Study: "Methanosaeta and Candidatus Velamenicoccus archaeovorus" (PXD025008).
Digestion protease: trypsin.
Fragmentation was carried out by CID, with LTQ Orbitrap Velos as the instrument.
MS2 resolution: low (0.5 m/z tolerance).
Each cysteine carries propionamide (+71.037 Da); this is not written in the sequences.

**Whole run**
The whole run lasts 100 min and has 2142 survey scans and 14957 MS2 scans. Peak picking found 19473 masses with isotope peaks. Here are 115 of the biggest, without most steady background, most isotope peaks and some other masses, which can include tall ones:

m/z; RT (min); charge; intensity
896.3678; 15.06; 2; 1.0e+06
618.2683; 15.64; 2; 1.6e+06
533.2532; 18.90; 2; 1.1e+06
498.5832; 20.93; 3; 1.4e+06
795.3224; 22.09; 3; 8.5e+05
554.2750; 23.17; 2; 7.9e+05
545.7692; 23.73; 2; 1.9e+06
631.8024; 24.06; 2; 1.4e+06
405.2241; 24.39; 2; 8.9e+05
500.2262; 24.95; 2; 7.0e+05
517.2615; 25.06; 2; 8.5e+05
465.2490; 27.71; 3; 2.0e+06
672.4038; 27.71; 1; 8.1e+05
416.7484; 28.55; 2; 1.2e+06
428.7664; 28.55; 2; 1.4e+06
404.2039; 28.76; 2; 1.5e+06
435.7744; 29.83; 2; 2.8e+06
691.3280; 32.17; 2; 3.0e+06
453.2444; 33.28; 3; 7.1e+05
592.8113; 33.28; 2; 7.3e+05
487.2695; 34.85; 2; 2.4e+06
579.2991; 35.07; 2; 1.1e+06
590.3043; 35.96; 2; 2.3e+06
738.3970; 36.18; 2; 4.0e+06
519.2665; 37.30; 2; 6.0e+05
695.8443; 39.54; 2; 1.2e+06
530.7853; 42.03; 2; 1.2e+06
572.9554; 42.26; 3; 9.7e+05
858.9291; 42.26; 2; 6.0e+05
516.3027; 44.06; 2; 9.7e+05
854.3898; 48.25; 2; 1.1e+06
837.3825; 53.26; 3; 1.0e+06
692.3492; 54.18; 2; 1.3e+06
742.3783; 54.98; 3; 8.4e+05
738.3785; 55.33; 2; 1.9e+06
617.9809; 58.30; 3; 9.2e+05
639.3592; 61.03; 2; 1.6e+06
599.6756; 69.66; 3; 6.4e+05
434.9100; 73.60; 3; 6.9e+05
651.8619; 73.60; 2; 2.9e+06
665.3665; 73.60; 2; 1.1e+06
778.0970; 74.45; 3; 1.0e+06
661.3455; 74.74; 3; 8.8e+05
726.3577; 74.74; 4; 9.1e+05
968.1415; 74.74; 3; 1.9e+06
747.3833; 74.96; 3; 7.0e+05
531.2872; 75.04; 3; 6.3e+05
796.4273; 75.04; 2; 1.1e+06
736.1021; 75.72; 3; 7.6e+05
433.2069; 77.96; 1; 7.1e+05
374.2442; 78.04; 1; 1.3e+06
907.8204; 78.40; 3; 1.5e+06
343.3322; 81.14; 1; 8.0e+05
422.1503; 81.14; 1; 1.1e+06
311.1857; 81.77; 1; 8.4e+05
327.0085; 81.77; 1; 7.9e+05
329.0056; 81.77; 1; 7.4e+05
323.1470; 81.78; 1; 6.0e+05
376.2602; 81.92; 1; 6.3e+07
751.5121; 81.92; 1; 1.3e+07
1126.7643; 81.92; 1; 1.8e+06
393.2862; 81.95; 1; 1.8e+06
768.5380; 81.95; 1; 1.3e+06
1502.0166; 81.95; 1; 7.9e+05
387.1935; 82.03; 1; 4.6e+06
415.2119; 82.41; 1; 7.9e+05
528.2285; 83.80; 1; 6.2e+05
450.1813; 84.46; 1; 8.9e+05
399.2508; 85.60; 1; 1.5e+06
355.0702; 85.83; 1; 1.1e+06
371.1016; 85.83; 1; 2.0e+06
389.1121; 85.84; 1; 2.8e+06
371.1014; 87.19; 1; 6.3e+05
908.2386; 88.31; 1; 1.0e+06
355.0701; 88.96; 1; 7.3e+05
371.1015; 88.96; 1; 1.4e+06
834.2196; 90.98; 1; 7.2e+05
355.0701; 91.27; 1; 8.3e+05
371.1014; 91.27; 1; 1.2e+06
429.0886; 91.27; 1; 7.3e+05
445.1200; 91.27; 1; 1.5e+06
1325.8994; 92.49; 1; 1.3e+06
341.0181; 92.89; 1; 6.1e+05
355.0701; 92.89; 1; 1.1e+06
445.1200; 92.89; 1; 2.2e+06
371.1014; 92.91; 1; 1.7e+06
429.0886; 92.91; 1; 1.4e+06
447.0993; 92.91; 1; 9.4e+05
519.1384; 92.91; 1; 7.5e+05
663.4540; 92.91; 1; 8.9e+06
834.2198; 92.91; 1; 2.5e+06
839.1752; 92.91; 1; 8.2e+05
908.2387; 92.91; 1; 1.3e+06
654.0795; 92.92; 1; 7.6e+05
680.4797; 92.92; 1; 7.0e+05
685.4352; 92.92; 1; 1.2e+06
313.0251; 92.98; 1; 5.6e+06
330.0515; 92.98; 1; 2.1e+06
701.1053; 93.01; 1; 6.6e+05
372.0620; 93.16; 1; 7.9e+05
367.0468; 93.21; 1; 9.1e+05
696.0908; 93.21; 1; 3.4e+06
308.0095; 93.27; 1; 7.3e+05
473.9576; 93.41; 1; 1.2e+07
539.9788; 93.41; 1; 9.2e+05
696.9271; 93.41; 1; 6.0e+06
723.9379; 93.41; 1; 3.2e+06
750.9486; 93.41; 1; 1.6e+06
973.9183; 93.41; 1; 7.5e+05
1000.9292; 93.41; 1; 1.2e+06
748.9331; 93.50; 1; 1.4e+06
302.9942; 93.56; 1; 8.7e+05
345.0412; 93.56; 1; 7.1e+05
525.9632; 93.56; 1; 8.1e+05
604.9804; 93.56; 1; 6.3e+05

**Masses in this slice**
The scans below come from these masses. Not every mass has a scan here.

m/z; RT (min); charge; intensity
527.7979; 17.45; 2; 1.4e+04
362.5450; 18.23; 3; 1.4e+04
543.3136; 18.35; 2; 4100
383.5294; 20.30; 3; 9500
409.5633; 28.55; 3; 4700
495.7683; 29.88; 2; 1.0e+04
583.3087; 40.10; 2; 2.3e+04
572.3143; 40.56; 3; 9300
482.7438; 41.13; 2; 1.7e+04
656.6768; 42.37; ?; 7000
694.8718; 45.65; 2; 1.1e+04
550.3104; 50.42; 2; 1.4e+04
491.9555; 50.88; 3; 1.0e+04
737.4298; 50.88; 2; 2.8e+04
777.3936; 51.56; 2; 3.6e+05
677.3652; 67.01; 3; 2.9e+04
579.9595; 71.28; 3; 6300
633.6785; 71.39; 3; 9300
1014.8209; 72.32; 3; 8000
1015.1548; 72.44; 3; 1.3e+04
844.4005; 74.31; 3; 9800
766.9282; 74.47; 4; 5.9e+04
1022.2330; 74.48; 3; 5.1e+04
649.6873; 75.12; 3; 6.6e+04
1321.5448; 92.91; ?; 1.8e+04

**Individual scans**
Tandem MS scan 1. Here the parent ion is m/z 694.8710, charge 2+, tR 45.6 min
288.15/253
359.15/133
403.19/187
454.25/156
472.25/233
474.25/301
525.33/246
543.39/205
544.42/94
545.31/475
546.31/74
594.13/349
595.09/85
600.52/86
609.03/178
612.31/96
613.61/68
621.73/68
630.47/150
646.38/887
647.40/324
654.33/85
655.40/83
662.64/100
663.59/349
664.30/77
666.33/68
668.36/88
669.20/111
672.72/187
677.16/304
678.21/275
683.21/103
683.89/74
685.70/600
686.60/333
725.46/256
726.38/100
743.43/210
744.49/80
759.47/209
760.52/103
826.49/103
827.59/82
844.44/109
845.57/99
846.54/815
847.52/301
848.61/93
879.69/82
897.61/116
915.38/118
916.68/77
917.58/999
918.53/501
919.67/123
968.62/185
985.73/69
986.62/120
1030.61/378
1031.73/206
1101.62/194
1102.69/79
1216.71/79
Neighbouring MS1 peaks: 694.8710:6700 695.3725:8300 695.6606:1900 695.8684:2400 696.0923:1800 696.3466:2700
Assignments:
- 288.15: y2
- 403.19: y3
- 474.25: y4
- 545.31: y5
- 646.38: y6
- 759.47: y7
- 846.54: y8
- 917.58: y9
- 1030.61: y10
- 1216.71: y12
- 609.03: y12^2
- 359.15: b4
- 472.25: b5
- 543.39: b6
- 630.47: b7
- 743.43: b8
- 844.44: b9
- 915.38: b10
- 986.62: b11
- 1101.62: b12
- 454.25: b5-18
- 525.33: b6-18
- 612.31: b7-18
- 725.46: b8-18
- 826.49: b9-18
- 968.62: b11-18
- 685.70: parent-18^2
- 544.42: b6 isotope
- 546.31: y5 isotope
- 647.40: y6 isotope
- 726.38: b8-18 isotope
- 744.49: b8 isotope
- 760.52: y7 isotope
- 847.52: y8 isotope
- 918.53: y9 isotope
- 1031.73: y10 isotope
- 1102.69: b12 isotope
ID: TAGEIASLTAADIR, probability 99%

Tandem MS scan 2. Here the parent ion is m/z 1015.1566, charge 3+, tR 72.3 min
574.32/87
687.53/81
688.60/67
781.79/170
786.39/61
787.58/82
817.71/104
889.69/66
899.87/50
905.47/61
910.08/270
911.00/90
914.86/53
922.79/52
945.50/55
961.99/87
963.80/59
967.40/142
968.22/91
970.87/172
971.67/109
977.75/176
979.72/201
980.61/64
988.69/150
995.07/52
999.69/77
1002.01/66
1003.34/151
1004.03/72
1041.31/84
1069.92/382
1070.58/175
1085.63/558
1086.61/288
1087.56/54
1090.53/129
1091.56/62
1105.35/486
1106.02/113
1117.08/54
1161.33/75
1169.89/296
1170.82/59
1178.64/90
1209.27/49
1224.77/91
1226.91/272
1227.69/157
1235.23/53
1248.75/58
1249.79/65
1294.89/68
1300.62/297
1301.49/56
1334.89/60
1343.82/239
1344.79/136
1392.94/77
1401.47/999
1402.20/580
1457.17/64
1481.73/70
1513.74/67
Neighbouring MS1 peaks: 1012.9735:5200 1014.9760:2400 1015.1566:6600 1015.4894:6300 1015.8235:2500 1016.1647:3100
Assignments:
- 574.32: y6
- 687.53: y7
- 786.39: y8
- 988.69: y10
- 1085.63: y11
- 1248.75: y12
- 781.79: y15^2
- 910.08: y17^2
- 967.40: y18^2
- 1041.31: y19^2
- 1069.92: y20^2
- 1105.35: y21^2
- 1226.91: y23^2
- 1300.62: y24^2
- 1343.82: y25^2
- 1401.47: y26^2
- 905.47: b8
- 1481.73: b13
- 979.72: b17^2
- 1178.64: b21^2
- 1235.23: b22^2
- 1169.89: y22^2 or b21-18^2
- 1086.61: y11 isotope
ID: IQDSFNEAGFDWAGQKYPAMVLPGMAAK isolated at M+1, probability 98%

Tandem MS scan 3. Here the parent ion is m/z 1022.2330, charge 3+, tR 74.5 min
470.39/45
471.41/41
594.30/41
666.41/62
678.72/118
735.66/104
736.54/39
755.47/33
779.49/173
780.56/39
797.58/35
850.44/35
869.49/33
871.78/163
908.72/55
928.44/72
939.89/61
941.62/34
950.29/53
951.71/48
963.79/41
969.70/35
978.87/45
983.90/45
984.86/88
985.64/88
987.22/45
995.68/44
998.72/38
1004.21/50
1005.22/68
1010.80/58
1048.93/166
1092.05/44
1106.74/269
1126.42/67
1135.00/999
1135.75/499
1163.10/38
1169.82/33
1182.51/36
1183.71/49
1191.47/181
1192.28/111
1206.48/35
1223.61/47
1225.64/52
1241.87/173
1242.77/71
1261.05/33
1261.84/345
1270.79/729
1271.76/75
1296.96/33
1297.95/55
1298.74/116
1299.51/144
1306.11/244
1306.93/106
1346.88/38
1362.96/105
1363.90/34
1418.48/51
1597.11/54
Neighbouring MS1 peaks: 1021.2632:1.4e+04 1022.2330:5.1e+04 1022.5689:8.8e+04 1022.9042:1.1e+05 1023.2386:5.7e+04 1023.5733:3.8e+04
Assignments:
- 470.39: y4
- 678.72: y12^2
- 871.78: y16^2
- 984.86: y18^2
- 1048.93: y20^2
- 1135.00: y22^2
- 1191.47: y23^2
- 1306.11: y26^2
- 797.58: b8
- 969.70: b10
- 1346.88: b27^2
- 666.41: b7-18
- 779.49: b8-18
- 735.66: y13^2 or y7-18
- 1241.87: y24^2 or b25^2
- 780.56: b8-18 isotope
ID: VLELAGTIGDGALINASNPKDFDVAIPIIK, probability 90%

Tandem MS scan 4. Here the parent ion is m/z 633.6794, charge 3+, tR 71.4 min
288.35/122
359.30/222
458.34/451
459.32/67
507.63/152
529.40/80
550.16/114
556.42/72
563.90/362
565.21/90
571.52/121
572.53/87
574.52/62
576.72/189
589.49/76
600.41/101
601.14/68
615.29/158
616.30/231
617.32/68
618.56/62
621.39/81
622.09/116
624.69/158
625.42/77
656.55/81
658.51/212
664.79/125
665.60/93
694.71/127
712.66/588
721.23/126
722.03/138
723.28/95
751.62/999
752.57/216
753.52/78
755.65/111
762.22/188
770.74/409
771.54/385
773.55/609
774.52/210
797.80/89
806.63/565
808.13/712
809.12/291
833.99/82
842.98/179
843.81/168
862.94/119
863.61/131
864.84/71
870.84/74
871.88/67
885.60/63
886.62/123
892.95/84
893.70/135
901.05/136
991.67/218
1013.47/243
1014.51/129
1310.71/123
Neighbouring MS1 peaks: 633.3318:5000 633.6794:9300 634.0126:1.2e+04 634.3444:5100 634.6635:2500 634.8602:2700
Assignments:
- 288.35: y2
- 359.30: y3
- 458.34: y4
- 571.52: y5
- 658.51: y6
- 773.55: y7
- 886.62: y8
- 622.09: y11^2
- 842.98: y16^2
- 529.40: b5
- 600.41: b6
- 885.60: b9
- 1013.47: b10
- 563.90: b11^2
- 621.39: b12^2
- 664.79: b13^2
- 770.74: b15^2
- 806.63: b16^2
- 862.94: b17^2
- 556.42: y10-18^2
- 833.99: y16-18^2
- 1310.71: b13-18
- 712.66: b14-18^2
- 507.63: b10^2 or y9^2
- 459.32: y4 isotope
- 774.52: y7 isotope
- 1014.51: b10 isotope
ID: TLAENAGLDQIDSLVALR, probability 99%

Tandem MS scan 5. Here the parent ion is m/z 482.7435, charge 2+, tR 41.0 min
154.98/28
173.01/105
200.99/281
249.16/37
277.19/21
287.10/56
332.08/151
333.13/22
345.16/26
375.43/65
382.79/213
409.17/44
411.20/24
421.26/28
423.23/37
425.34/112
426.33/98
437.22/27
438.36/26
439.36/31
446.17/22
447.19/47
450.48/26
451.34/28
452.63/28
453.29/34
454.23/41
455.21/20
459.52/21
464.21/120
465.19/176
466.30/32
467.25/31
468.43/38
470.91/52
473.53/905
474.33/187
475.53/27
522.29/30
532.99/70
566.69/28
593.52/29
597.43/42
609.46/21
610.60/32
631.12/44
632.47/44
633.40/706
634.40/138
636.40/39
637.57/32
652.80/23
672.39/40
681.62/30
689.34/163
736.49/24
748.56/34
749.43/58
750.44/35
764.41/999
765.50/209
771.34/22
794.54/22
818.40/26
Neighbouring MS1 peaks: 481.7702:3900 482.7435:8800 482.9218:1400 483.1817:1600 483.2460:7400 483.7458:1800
Assignments:
- 633.40: y5
- 764.41: y6
- 382.79: y6^2
- 200.99: b2
- 332.08: b3
- 689.34: b6
- 818.40: b7
- 411.20: b4-18
- 173.01: a2
- 473.53: parent-18^2
- 634.40: y5 isotope
- 765.50: y6 isotope
ID: AEMPFIEK, probability 98%

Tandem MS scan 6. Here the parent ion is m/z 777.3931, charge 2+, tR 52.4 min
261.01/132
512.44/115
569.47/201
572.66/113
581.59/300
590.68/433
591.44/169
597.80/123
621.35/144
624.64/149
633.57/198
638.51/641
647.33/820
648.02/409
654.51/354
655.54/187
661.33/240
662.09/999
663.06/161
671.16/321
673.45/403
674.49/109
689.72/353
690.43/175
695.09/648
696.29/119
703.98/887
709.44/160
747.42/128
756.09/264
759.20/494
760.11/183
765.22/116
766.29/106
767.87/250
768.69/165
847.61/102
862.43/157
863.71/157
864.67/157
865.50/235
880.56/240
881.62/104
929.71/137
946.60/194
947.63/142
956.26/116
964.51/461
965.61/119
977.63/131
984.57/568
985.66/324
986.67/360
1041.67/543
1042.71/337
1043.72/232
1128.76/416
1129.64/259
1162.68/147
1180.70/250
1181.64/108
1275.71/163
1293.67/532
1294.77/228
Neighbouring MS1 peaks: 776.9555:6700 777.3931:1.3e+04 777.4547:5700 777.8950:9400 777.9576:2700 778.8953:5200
Assignments:
- 590.68: y5
- 689.72: y6
- 581.59: b6
- 638.51: b7
- 709.44: b8
- 865.50: b10
- 964.51: b11
- 1180.70: b13
- 1293.67: b14
- 847.61: b10-18
- 946.60: b11-18
- 1162.68: b13-18
- 1275.71: b14-18
- 947.63: b11-18 isotope
- 965.61: b11 isotope
- 1181.64: b13 isotope
- 1294.77: b14 isotope
ID: EGGHTVGAGVVSEIIE, probability 99%

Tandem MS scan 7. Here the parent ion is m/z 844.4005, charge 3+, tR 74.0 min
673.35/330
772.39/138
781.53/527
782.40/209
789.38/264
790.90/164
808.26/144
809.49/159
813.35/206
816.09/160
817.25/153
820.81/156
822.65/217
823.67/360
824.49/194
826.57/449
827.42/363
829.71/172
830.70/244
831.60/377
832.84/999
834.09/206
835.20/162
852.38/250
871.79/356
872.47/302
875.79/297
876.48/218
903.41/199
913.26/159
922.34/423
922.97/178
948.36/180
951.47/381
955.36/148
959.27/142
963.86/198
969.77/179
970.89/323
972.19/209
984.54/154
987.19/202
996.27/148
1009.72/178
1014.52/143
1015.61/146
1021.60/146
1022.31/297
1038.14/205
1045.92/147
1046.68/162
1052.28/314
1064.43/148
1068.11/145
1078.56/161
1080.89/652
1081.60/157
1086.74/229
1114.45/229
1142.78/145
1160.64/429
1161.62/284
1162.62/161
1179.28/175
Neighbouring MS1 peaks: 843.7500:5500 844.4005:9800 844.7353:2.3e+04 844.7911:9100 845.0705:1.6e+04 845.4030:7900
Assignments:
- 852.38: y6
- 951.47: y7
- 823.67: y14^2
- 871.79: y15^2
- 922.34: y16^2
- 1046.68: y18^2
- 789.38: b6
- 790.90: b14^2
- 1021.60: b18^2
- 1179.28: b20^2
- 831.60: b15-18^2
ID: YYLTFTPFSSSNTAVAYQWER, probability 90%

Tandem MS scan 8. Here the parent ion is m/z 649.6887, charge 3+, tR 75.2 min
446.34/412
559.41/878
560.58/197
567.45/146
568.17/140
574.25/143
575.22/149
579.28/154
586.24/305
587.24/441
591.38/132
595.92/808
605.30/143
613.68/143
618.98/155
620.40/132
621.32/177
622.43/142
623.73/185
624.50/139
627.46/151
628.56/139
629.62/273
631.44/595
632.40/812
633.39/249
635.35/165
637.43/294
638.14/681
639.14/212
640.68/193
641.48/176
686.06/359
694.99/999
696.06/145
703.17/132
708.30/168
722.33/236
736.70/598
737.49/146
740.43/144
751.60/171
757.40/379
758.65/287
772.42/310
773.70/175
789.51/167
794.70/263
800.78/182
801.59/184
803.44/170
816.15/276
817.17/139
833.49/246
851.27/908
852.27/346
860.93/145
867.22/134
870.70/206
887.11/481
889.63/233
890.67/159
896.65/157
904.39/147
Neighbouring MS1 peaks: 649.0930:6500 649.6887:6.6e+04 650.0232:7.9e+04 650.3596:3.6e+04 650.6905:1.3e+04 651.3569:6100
Assignments:
- 446.34: y4
- 559.41: y5
- 772.42: y7
- 595.92: y11^2
- 803.44: y15^2
- 757.40: b7
- 694.99: b13^2
- 751.60: b14^2
- 816.15: b15^2
- 887.11: b17^2
- 686.06: b13-18^2
- 560.58: y5 isotope
ID: LDITTNVLGTFNVLEAAR, probability 90%

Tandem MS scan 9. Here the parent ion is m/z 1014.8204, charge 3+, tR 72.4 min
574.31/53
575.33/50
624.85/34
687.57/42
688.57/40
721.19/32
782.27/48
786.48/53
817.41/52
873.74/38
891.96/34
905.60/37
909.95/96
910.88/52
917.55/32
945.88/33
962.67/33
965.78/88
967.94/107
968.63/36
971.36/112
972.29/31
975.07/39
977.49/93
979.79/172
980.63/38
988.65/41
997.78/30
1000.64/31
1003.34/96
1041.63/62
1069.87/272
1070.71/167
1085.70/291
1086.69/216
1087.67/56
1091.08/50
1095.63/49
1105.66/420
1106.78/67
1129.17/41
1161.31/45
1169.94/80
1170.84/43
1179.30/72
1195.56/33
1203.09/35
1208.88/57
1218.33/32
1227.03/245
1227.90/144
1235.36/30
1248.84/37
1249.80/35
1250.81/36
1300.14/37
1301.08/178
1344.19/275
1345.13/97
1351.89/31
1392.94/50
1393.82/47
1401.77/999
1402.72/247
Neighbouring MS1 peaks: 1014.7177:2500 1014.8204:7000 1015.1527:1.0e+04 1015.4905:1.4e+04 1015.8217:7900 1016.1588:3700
Assignments:
- 786.48: y8
- 917.55: y9
- 988.65: y10
- 1085.70: y11
- 909.95: y17^2
- 967.94: y18^2
- 1069.87: y20^2
- 1300.14: y24^2
- 977.49: y27^3
- 979.79: b17^2
- 1129.17: b20^2
- 1086.69: y11 isotope
ID: IQDSFNEAGFDWAGQKYPAMVLPGMAAK, probability 99%

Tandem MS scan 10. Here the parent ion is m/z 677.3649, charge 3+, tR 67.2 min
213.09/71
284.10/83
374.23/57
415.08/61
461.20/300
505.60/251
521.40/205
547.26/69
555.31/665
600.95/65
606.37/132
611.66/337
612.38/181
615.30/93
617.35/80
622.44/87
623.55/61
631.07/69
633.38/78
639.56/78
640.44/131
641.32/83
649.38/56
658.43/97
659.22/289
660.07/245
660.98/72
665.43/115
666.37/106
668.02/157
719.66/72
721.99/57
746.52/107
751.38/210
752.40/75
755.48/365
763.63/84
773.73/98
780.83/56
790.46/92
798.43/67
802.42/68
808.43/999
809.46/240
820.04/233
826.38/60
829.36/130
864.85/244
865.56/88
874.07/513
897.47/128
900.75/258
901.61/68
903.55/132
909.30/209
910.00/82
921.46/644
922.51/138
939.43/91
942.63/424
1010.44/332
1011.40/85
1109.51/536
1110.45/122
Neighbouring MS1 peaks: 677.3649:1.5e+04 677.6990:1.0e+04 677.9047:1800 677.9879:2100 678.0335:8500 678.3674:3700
Assignments:
- 374.23: y3
- 521.40: y4
- 622.44: y5
- 751.38: y6
- 808.43: y7
- 921.46: y8
- 461.20: y8^2
- 874.07: y16^2
- 909.30: y17^2
- 213.09: b2
- 284.10: b3
- 897.47: b9
- 1010.44: b10
- 505.60: b10^2
- 1109.51: b11
- 555.31: b11^2
- 611.66: b12^2
- 640.44: b13^2
- 755.48: b15^2
- 829.36: b16^2
- 942.63: b18^2
- 790.46: y7-18
- 903.55: y8-18
- 615.30: y11-18^2
- 746.52: b15-18^2
- 820.04: b16-18^2
- 752.40: y6 isotope
- 809.46: y7 isotope
- 922.51: y8 isotope
- 1011.40: b10 isotope
- 1110.45: b11 isotope
ID: VLAPN(deam)GTENLVIGETFNIK, probability 80% / VLAPNGTEN(deam)LVIGETFNIK, probability 20%
Positional isomers that this scan does not fully resolve.

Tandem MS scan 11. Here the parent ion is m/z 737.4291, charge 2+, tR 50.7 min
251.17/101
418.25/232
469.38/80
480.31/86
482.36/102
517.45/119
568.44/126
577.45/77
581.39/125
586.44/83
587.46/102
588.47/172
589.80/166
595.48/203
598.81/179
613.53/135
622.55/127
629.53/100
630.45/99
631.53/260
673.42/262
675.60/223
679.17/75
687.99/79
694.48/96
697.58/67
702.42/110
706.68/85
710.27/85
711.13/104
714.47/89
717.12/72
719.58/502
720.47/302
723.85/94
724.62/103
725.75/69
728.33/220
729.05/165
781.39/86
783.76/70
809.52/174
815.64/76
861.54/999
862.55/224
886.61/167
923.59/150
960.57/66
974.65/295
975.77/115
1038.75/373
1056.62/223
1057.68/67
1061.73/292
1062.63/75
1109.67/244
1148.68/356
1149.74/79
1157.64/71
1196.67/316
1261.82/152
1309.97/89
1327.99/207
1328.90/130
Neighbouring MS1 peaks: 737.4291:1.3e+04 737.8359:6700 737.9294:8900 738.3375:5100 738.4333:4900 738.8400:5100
Assignments:
- 418.25: y4
- 517.45: y5
- 588.47: y6
- 675.60: y7
- 861.54: y9
- 974.65: y10
- 1061.73: y11
- 1148.68: y12
- 1261.82: y13
- 631.53: y13^2
- 687.99: y14^2
- 613.53: b6
- 886.61: b9
- 1056.62: b11
- 1157.64: b12
- 714.47: y8-18
- 679.17: y14-18^2
- 482.36: b5-18
- 595.48: b6-18
- 1038.75: b11-18
- 862.55: y9 isotope
- 975.77: y10 isotope
- 1057.68: b11 isotope
- 1062.63: y11 isotope
- 1149.74: y12 isotope
ID: VLLSSIEGSAVTAVK, probability 99%

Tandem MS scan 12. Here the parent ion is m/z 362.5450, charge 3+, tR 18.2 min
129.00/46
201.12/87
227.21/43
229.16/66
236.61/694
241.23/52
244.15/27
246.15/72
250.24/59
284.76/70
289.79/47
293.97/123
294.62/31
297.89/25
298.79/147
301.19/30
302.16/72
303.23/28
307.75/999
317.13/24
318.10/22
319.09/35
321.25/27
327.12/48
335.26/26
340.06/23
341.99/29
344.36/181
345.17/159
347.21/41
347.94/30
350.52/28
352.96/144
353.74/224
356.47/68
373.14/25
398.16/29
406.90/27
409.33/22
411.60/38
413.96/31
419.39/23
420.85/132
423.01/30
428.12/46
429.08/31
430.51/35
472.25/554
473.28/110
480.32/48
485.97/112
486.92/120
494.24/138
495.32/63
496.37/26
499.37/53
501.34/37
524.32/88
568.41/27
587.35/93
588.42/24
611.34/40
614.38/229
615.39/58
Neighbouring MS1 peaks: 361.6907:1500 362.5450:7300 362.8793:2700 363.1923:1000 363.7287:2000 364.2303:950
Assignments:
- 246.15: y2
- 472.25: y4
- 236.61: y4^2
- 587.35: y5
- 293.97: y5^2
- 486.92: y9^2
- 398.16: b4
- 499.37: b5
- 614.38: b6
- 307.75: b6^2
- 420.85: b8^2
- 298.79: b6-18^2
- 473.28: y4 isotope
- 588.42: y5 isotope
- 615.39: b6 isotope
ID: LKGVTDPEVK, probability 99%

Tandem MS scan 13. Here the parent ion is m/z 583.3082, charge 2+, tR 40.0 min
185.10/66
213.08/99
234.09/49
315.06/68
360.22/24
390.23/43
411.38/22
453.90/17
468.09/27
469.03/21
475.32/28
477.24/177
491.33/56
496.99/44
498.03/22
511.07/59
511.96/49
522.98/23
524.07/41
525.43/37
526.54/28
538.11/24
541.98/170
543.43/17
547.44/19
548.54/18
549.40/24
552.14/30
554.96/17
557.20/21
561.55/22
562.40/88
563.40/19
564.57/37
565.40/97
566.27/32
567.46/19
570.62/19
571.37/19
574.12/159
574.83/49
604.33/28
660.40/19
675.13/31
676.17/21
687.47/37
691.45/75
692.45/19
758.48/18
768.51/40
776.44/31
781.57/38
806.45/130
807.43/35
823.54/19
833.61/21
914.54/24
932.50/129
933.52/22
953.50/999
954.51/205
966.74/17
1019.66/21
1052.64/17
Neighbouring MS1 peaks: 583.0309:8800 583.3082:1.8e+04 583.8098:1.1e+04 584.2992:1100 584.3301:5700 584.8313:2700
Assignments:
- 234.09: y2
- 390.23: y4
- 491.33: y5
- 562.40: y6
- 691.45: y7
- 806.45: y8
- 953.50: y9
- 477.24: y9^2
- 213.08: b2
- 360.22: b3
- 475.32: b4
- 604.33: b5
- 776.44: b7
- 932.50: b9
- 1019.66: b10
- 914.54: b9-18
- 574.12: parent-18^2
- 563.40: y6 isotope
- 692.45: y7 isotope
- 807.43: y8 isotope
- 933.52: b9 isotope
- 954.51: y9 isotope
ID: LVFDEATGVSK, probability 99%

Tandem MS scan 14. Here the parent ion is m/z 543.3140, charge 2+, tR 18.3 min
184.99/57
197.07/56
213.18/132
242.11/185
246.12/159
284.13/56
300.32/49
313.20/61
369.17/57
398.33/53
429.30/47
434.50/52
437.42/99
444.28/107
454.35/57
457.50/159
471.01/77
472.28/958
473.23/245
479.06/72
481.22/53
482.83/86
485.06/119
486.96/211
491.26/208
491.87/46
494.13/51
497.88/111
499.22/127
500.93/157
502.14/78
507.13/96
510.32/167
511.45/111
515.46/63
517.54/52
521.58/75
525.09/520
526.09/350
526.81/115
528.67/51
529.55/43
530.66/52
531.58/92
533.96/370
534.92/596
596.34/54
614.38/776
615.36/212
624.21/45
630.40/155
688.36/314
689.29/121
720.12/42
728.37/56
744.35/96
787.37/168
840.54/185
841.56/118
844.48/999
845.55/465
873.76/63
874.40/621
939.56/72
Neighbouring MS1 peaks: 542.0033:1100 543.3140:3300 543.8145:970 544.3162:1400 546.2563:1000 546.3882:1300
The same neutral mass as scan 12, in a different charge state and at about the same time. The peaks in common include that scan's b4, b5, b6, y2, y4 and y9^2.
Assignments:
- 246.12: y2
- 472.28: y4
- 688.36: y6
- 787.37: y7
- 844.48: y8
- 486.96: y9^2
- 242.11: b2
- 398.33: b4
- 499.22: b5
- 614.38: b6
- 840.54: b8
- 939.56: b9
- 454.35: y4-18
- 481.22: b5-18
- 596.34: b6-18
- 533.96: parent-18^2
- 473.23: y4 isotope
- 615.36: b6 isotope
- 689.29: y6 isotope
- 841.56: b8 isotope
- 845.55: y8 isotope
ID: LKGVTDPEVK, probability 99%

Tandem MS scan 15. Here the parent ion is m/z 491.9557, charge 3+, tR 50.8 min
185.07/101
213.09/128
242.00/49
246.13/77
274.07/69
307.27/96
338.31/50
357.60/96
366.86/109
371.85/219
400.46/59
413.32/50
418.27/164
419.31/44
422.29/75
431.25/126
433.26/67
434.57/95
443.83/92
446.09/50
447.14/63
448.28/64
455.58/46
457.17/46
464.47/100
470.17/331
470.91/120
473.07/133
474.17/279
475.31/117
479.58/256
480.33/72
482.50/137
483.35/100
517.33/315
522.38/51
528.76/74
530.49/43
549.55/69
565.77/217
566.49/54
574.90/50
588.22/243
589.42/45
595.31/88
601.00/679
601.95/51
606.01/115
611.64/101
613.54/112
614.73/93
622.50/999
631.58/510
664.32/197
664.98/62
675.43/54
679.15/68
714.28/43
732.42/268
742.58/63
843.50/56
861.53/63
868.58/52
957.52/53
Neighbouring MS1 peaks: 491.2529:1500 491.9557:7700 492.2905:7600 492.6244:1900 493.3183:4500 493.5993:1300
Same neutral mass as scan 11, in a different charge state and at about the same time. The peaks in common include scan 11's y4, y5, y6, y7, y9 and y13^2.
Assignments:
- 246.13: y2
- 418.27: y4
- 517.33: y5
- 588.22: y6
- 675.43: y7
- 338.31: y7^2
- 732.42: y8
- 366.86: y8^2
- 861.53: y9
- 431.25: y9^2
- 574.90: y12^2
- 631.58: y13^2
- 213.09: b2
- 413.32: b4
- 371.85: b7^2
- 443.83: b9^2
- 957.52: b10
- 528.76: b11^2
- 664.32: b14^2
- 843.50: y9-18
- 565.77: y12-18^2
- 622.50: y13-18^2
- 595.31: b6-18
- 470.17: b10-18^2
- 606.01: b13-18^2
- 185.07: a2
- 419.31: y4 isotope
ID: VLLSSIEGSAVTAVK, probability 99%

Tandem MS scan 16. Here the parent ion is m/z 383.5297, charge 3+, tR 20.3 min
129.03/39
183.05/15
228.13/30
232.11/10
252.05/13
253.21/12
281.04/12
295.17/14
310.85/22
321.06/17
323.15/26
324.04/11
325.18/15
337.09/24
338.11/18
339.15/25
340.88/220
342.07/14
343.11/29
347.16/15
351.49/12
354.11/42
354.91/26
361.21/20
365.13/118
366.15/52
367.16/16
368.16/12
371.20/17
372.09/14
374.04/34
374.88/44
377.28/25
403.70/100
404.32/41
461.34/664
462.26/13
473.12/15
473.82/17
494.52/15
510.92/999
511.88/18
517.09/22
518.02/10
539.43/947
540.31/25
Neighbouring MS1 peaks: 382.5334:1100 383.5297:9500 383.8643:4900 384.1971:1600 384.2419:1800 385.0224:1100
Assignments:
- 361.21: y3
- 310.85: y5^2
- 403.70: y7^2
- 461.34: y8^2
- 510.92: y9^2
- 340.88: y9^3
- 539.43: y10^2
- 129.03: b2
- 228.13: b3
ID: AGVDVSMKEGR, probability 99%

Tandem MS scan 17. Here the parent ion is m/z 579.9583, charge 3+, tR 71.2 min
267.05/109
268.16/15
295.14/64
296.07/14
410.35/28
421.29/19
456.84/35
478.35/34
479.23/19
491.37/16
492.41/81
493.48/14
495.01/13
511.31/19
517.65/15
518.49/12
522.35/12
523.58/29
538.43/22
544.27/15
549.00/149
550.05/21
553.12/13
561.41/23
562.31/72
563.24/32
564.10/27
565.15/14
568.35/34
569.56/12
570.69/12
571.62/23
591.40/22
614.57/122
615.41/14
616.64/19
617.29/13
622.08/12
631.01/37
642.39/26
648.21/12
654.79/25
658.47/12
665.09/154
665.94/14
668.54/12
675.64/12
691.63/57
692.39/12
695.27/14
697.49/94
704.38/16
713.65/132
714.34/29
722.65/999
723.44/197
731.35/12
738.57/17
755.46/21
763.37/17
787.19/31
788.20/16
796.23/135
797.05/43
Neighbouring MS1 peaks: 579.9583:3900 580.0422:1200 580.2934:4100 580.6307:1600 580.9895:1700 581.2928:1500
Assignments:
- 478.35: y4
- 591.40: y5
- 456.84: y8^2
- 492.41: y9^2
- 549.00: y10^2
- 614.57: y11^2
- 665.09: y12^2
- 722.65: y13^2
- 796.23: y14^2
- 295.14: b2
- 410.35: b3
- 642.39: b5
- 755.46: b6
- 631.01: b11^2
- 713.65: y13-18^2
- 267.05: a2
ID: FFDTMIAAHLLESSR, probability 99%

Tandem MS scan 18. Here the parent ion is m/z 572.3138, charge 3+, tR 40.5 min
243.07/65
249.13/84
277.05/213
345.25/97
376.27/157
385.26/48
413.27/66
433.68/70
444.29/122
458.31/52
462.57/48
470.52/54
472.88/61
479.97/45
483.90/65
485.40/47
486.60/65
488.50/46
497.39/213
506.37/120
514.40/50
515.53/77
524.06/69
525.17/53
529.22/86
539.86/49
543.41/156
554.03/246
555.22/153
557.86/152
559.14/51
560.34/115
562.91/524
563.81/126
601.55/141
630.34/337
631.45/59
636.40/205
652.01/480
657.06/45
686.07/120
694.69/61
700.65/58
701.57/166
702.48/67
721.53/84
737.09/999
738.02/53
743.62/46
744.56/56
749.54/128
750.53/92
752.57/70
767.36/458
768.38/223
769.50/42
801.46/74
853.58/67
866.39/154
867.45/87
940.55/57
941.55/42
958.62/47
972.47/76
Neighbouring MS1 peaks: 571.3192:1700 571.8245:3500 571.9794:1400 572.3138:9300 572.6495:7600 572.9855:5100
Assignments:
- 345.25: y3
- 444.29: y4
- 630.34: y6
- 743.62: y7
- 529.22: y10^2
- 557.86: y11^2
- 601.55: y12^2
- 652.01: y13^2
- 701.57: y14^2
- 737.09: y15^2
- 801.46: y16^2
- 243.07: b2
- 413.27: b4
- 514.40: b5
- 972.47: b10
- 543.41: b11^2
- 636.40: b13^2
- 686.07: b14^2
- 721.53: b15^2
- 562.91: b12-18^2
- 631.45: y6 isotope
ID: IEAVTSGKDALGEVAVR, probability 99%

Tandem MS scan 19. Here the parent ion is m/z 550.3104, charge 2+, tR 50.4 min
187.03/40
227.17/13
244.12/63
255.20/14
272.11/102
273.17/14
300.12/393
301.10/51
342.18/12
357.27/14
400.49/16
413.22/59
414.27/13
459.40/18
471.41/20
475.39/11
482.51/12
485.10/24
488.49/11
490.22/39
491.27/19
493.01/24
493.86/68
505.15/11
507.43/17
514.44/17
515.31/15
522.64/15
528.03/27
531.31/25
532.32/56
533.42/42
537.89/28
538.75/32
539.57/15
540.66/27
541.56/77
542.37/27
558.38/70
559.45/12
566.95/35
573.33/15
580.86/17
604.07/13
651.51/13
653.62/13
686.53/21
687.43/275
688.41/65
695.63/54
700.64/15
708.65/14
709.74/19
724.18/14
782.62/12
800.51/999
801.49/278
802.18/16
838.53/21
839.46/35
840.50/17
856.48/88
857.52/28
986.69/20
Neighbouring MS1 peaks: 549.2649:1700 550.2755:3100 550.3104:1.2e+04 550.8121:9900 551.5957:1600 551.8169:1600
Assignments:
- 244.12: y2
- 558.38: y5
- 687.43: y6
- 800.51: y7
- 493.86: y8^2
- 300.12: b2
- 413.22: b3
- 856.48: b7
- 838.53: b7-18
- 839.46: b7-17
- 272.11: a2
- 414.27: b3 isotope
- 559.45: y5 isotope
- 688.41: y6 isotope
- 801.49: y7 isotope
- 840.50: b7-17 isotope
- 857.52: b7 isotope
ID: LWLESNLPK, probability 99%

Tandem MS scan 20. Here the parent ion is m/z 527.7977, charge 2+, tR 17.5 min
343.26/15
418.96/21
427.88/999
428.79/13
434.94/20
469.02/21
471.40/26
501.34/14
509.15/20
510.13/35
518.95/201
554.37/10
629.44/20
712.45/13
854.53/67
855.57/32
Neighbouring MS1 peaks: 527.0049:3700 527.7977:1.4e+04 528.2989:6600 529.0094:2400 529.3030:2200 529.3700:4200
Assignments:
- 343.26: y3
- 629.44: y7
- 854.53: y9
- 427.88: y9^2
- 471.40: y10^2
- 712.45: b8
- 418.96: y9-18^2
- 518.95: parent-18^2
- 855.57: y9 isotope
ID: LSPQGAGTPVK, probability 99%

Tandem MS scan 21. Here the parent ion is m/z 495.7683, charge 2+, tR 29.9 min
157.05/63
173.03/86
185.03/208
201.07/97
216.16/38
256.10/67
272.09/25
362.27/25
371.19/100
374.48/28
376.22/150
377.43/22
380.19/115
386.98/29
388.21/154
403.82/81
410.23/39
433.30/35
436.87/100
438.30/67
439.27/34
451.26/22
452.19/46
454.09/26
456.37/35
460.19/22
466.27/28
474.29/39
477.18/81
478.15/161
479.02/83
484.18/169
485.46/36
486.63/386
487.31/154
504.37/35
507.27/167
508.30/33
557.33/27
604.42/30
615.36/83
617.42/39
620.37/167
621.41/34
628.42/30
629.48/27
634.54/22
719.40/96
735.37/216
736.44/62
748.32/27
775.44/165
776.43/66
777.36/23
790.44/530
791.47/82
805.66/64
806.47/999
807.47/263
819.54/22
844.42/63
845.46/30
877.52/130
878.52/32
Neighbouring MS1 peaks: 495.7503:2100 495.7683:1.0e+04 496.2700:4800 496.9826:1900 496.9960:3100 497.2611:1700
Assignments:
- 376.22: y3
- 507.27: y4
- 620.37: y5
- 735.37: y6
- 806.47: y7
- 403.82: y7^2
- 877.52: y8
- 185.03: b2
- 256.10: b3
- 371.19: b4
- 484.18: b5
- 615.36: b6
- 844.42: b8
- 466.27: b5-18
- 157.05: a2
- 486.63: parent-18^2
- 508.30: y4 isotope
- 621.41: y5 isotope
- 736.44: y6 isotope
- 807.47: y7 isotope
- 845.46: b8 isotope
- 878.52: y8 isotope
ID: LAADIMTQK, probability 99%

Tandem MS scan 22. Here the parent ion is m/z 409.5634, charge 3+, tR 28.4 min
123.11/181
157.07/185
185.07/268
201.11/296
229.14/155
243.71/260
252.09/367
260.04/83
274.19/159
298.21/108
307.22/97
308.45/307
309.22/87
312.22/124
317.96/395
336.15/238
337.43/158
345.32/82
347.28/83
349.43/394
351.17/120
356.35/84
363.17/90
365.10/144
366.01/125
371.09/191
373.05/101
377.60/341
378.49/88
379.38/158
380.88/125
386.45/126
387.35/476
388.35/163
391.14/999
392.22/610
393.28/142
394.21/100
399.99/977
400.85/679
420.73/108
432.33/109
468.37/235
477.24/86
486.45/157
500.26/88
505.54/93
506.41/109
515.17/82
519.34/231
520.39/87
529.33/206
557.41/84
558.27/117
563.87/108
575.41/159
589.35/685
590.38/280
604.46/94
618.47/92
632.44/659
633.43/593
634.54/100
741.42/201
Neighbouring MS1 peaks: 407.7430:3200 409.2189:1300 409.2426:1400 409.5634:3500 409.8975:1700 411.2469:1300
Assignments:
- 274.19: y2
- 387.35: y3
- 486.45: y4
- 529.33: b5
- 741.42: b7
- 420.73: b8^2
- 298.21: b3-17
- 468.37: y4-18 or b9-18^2
- 388.35: y3 isotope
ID: KEGVDPDVIVR, probability 40%

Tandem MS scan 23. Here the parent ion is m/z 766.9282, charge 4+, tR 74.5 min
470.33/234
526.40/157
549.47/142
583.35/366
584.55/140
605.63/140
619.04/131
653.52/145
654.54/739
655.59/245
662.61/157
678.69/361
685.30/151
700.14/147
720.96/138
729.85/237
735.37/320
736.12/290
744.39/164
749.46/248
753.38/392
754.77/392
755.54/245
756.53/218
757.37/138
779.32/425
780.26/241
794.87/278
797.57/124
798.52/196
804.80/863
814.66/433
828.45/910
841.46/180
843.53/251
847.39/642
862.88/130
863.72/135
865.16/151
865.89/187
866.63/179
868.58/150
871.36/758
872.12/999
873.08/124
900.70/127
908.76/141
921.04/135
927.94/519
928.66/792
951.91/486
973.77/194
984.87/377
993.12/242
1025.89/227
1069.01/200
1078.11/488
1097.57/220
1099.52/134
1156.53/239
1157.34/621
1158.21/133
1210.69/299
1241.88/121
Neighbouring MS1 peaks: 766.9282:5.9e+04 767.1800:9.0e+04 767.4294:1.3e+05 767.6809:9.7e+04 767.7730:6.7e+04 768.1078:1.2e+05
Same neutral mass as scan 3, in a different charge state and at about the same time. Shared peaks include that scan's b8, y4, y12^2, y16^2 and y18^2.
Assignments:
- 470.33: y4
- 654.54: y6
- 753.38: y7
- 868.58: y8
- 678.69: y12^2
- 814.66: y15^2
- 871.36: y16^2
- 927.94: y17^2
- 984.87: y18^2
- 828.45: y24^3
- 847.39: y25^3
- 908.76: y27^3
- 951.91: y28^3
- 526.40: b5
- 797.57: b8
- 1097.57: b12
- 1210.69: b13
- 754.77: b16^2
- 798.52: b17^2
- 1025.89: b21^2
- 1156.53: b23^2
- 583.35: y5 or b6
- 735.37: y7-18 or y13^2
- 1241.88: y24^2 or b25^2
- 655.59: y6 isotope
ID: VLELAGTIGDGALINASNPKDFDVAIPIIK, probability 99%

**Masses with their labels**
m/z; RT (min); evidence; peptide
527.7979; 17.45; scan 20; LSPQGAGTPVK
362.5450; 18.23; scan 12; LKGVTDPEVK
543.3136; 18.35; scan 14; LKGVTDPEVK
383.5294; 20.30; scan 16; AGVDVSMKEGR
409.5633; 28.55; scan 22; KEGVDPDVIVR (only a guess)
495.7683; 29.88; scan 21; LAADIMTQK
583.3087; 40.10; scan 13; LVFDEATGVSK
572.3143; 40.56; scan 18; IEAVTSGKDALGEVAVR
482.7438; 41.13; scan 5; AEMPFIEK
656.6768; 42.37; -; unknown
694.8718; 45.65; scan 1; TAGEIASLTAADIR
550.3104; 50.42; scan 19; LWLESNLPK
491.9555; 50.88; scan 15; VLLSSIEGSAVTAVK
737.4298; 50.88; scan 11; VLLSSIEGSAVTAVK
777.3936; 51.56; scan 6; EGGHTVGAGVVSEIIE
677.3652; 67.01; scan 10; VLAPN(deam)GTENLVIGETFNIK (site uncertain)
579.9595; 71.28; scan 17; FFDTMIAAHLLESSR
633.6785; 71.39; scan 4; TLAENAGLDQIDSLVALR
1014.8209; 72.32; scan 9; IQDSFNEAGFDWAGQKYPAMVLPGMAAK
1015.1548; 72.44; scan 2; IQDSFNEAGFDWAGQKYPAMVLPGMAAK isolated at M+1
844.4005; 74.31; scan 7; YYLTFTPFSSSNTAVAYQWER
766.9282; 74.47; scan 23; VLELAGTIGDGALINASNPKDFDVAIPIIK
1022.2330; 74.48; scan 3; VLELAGTIGDGALINASNPKDFDVAIPIIK
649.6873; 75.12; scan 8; LDITTNVLGTFNVLEAAR
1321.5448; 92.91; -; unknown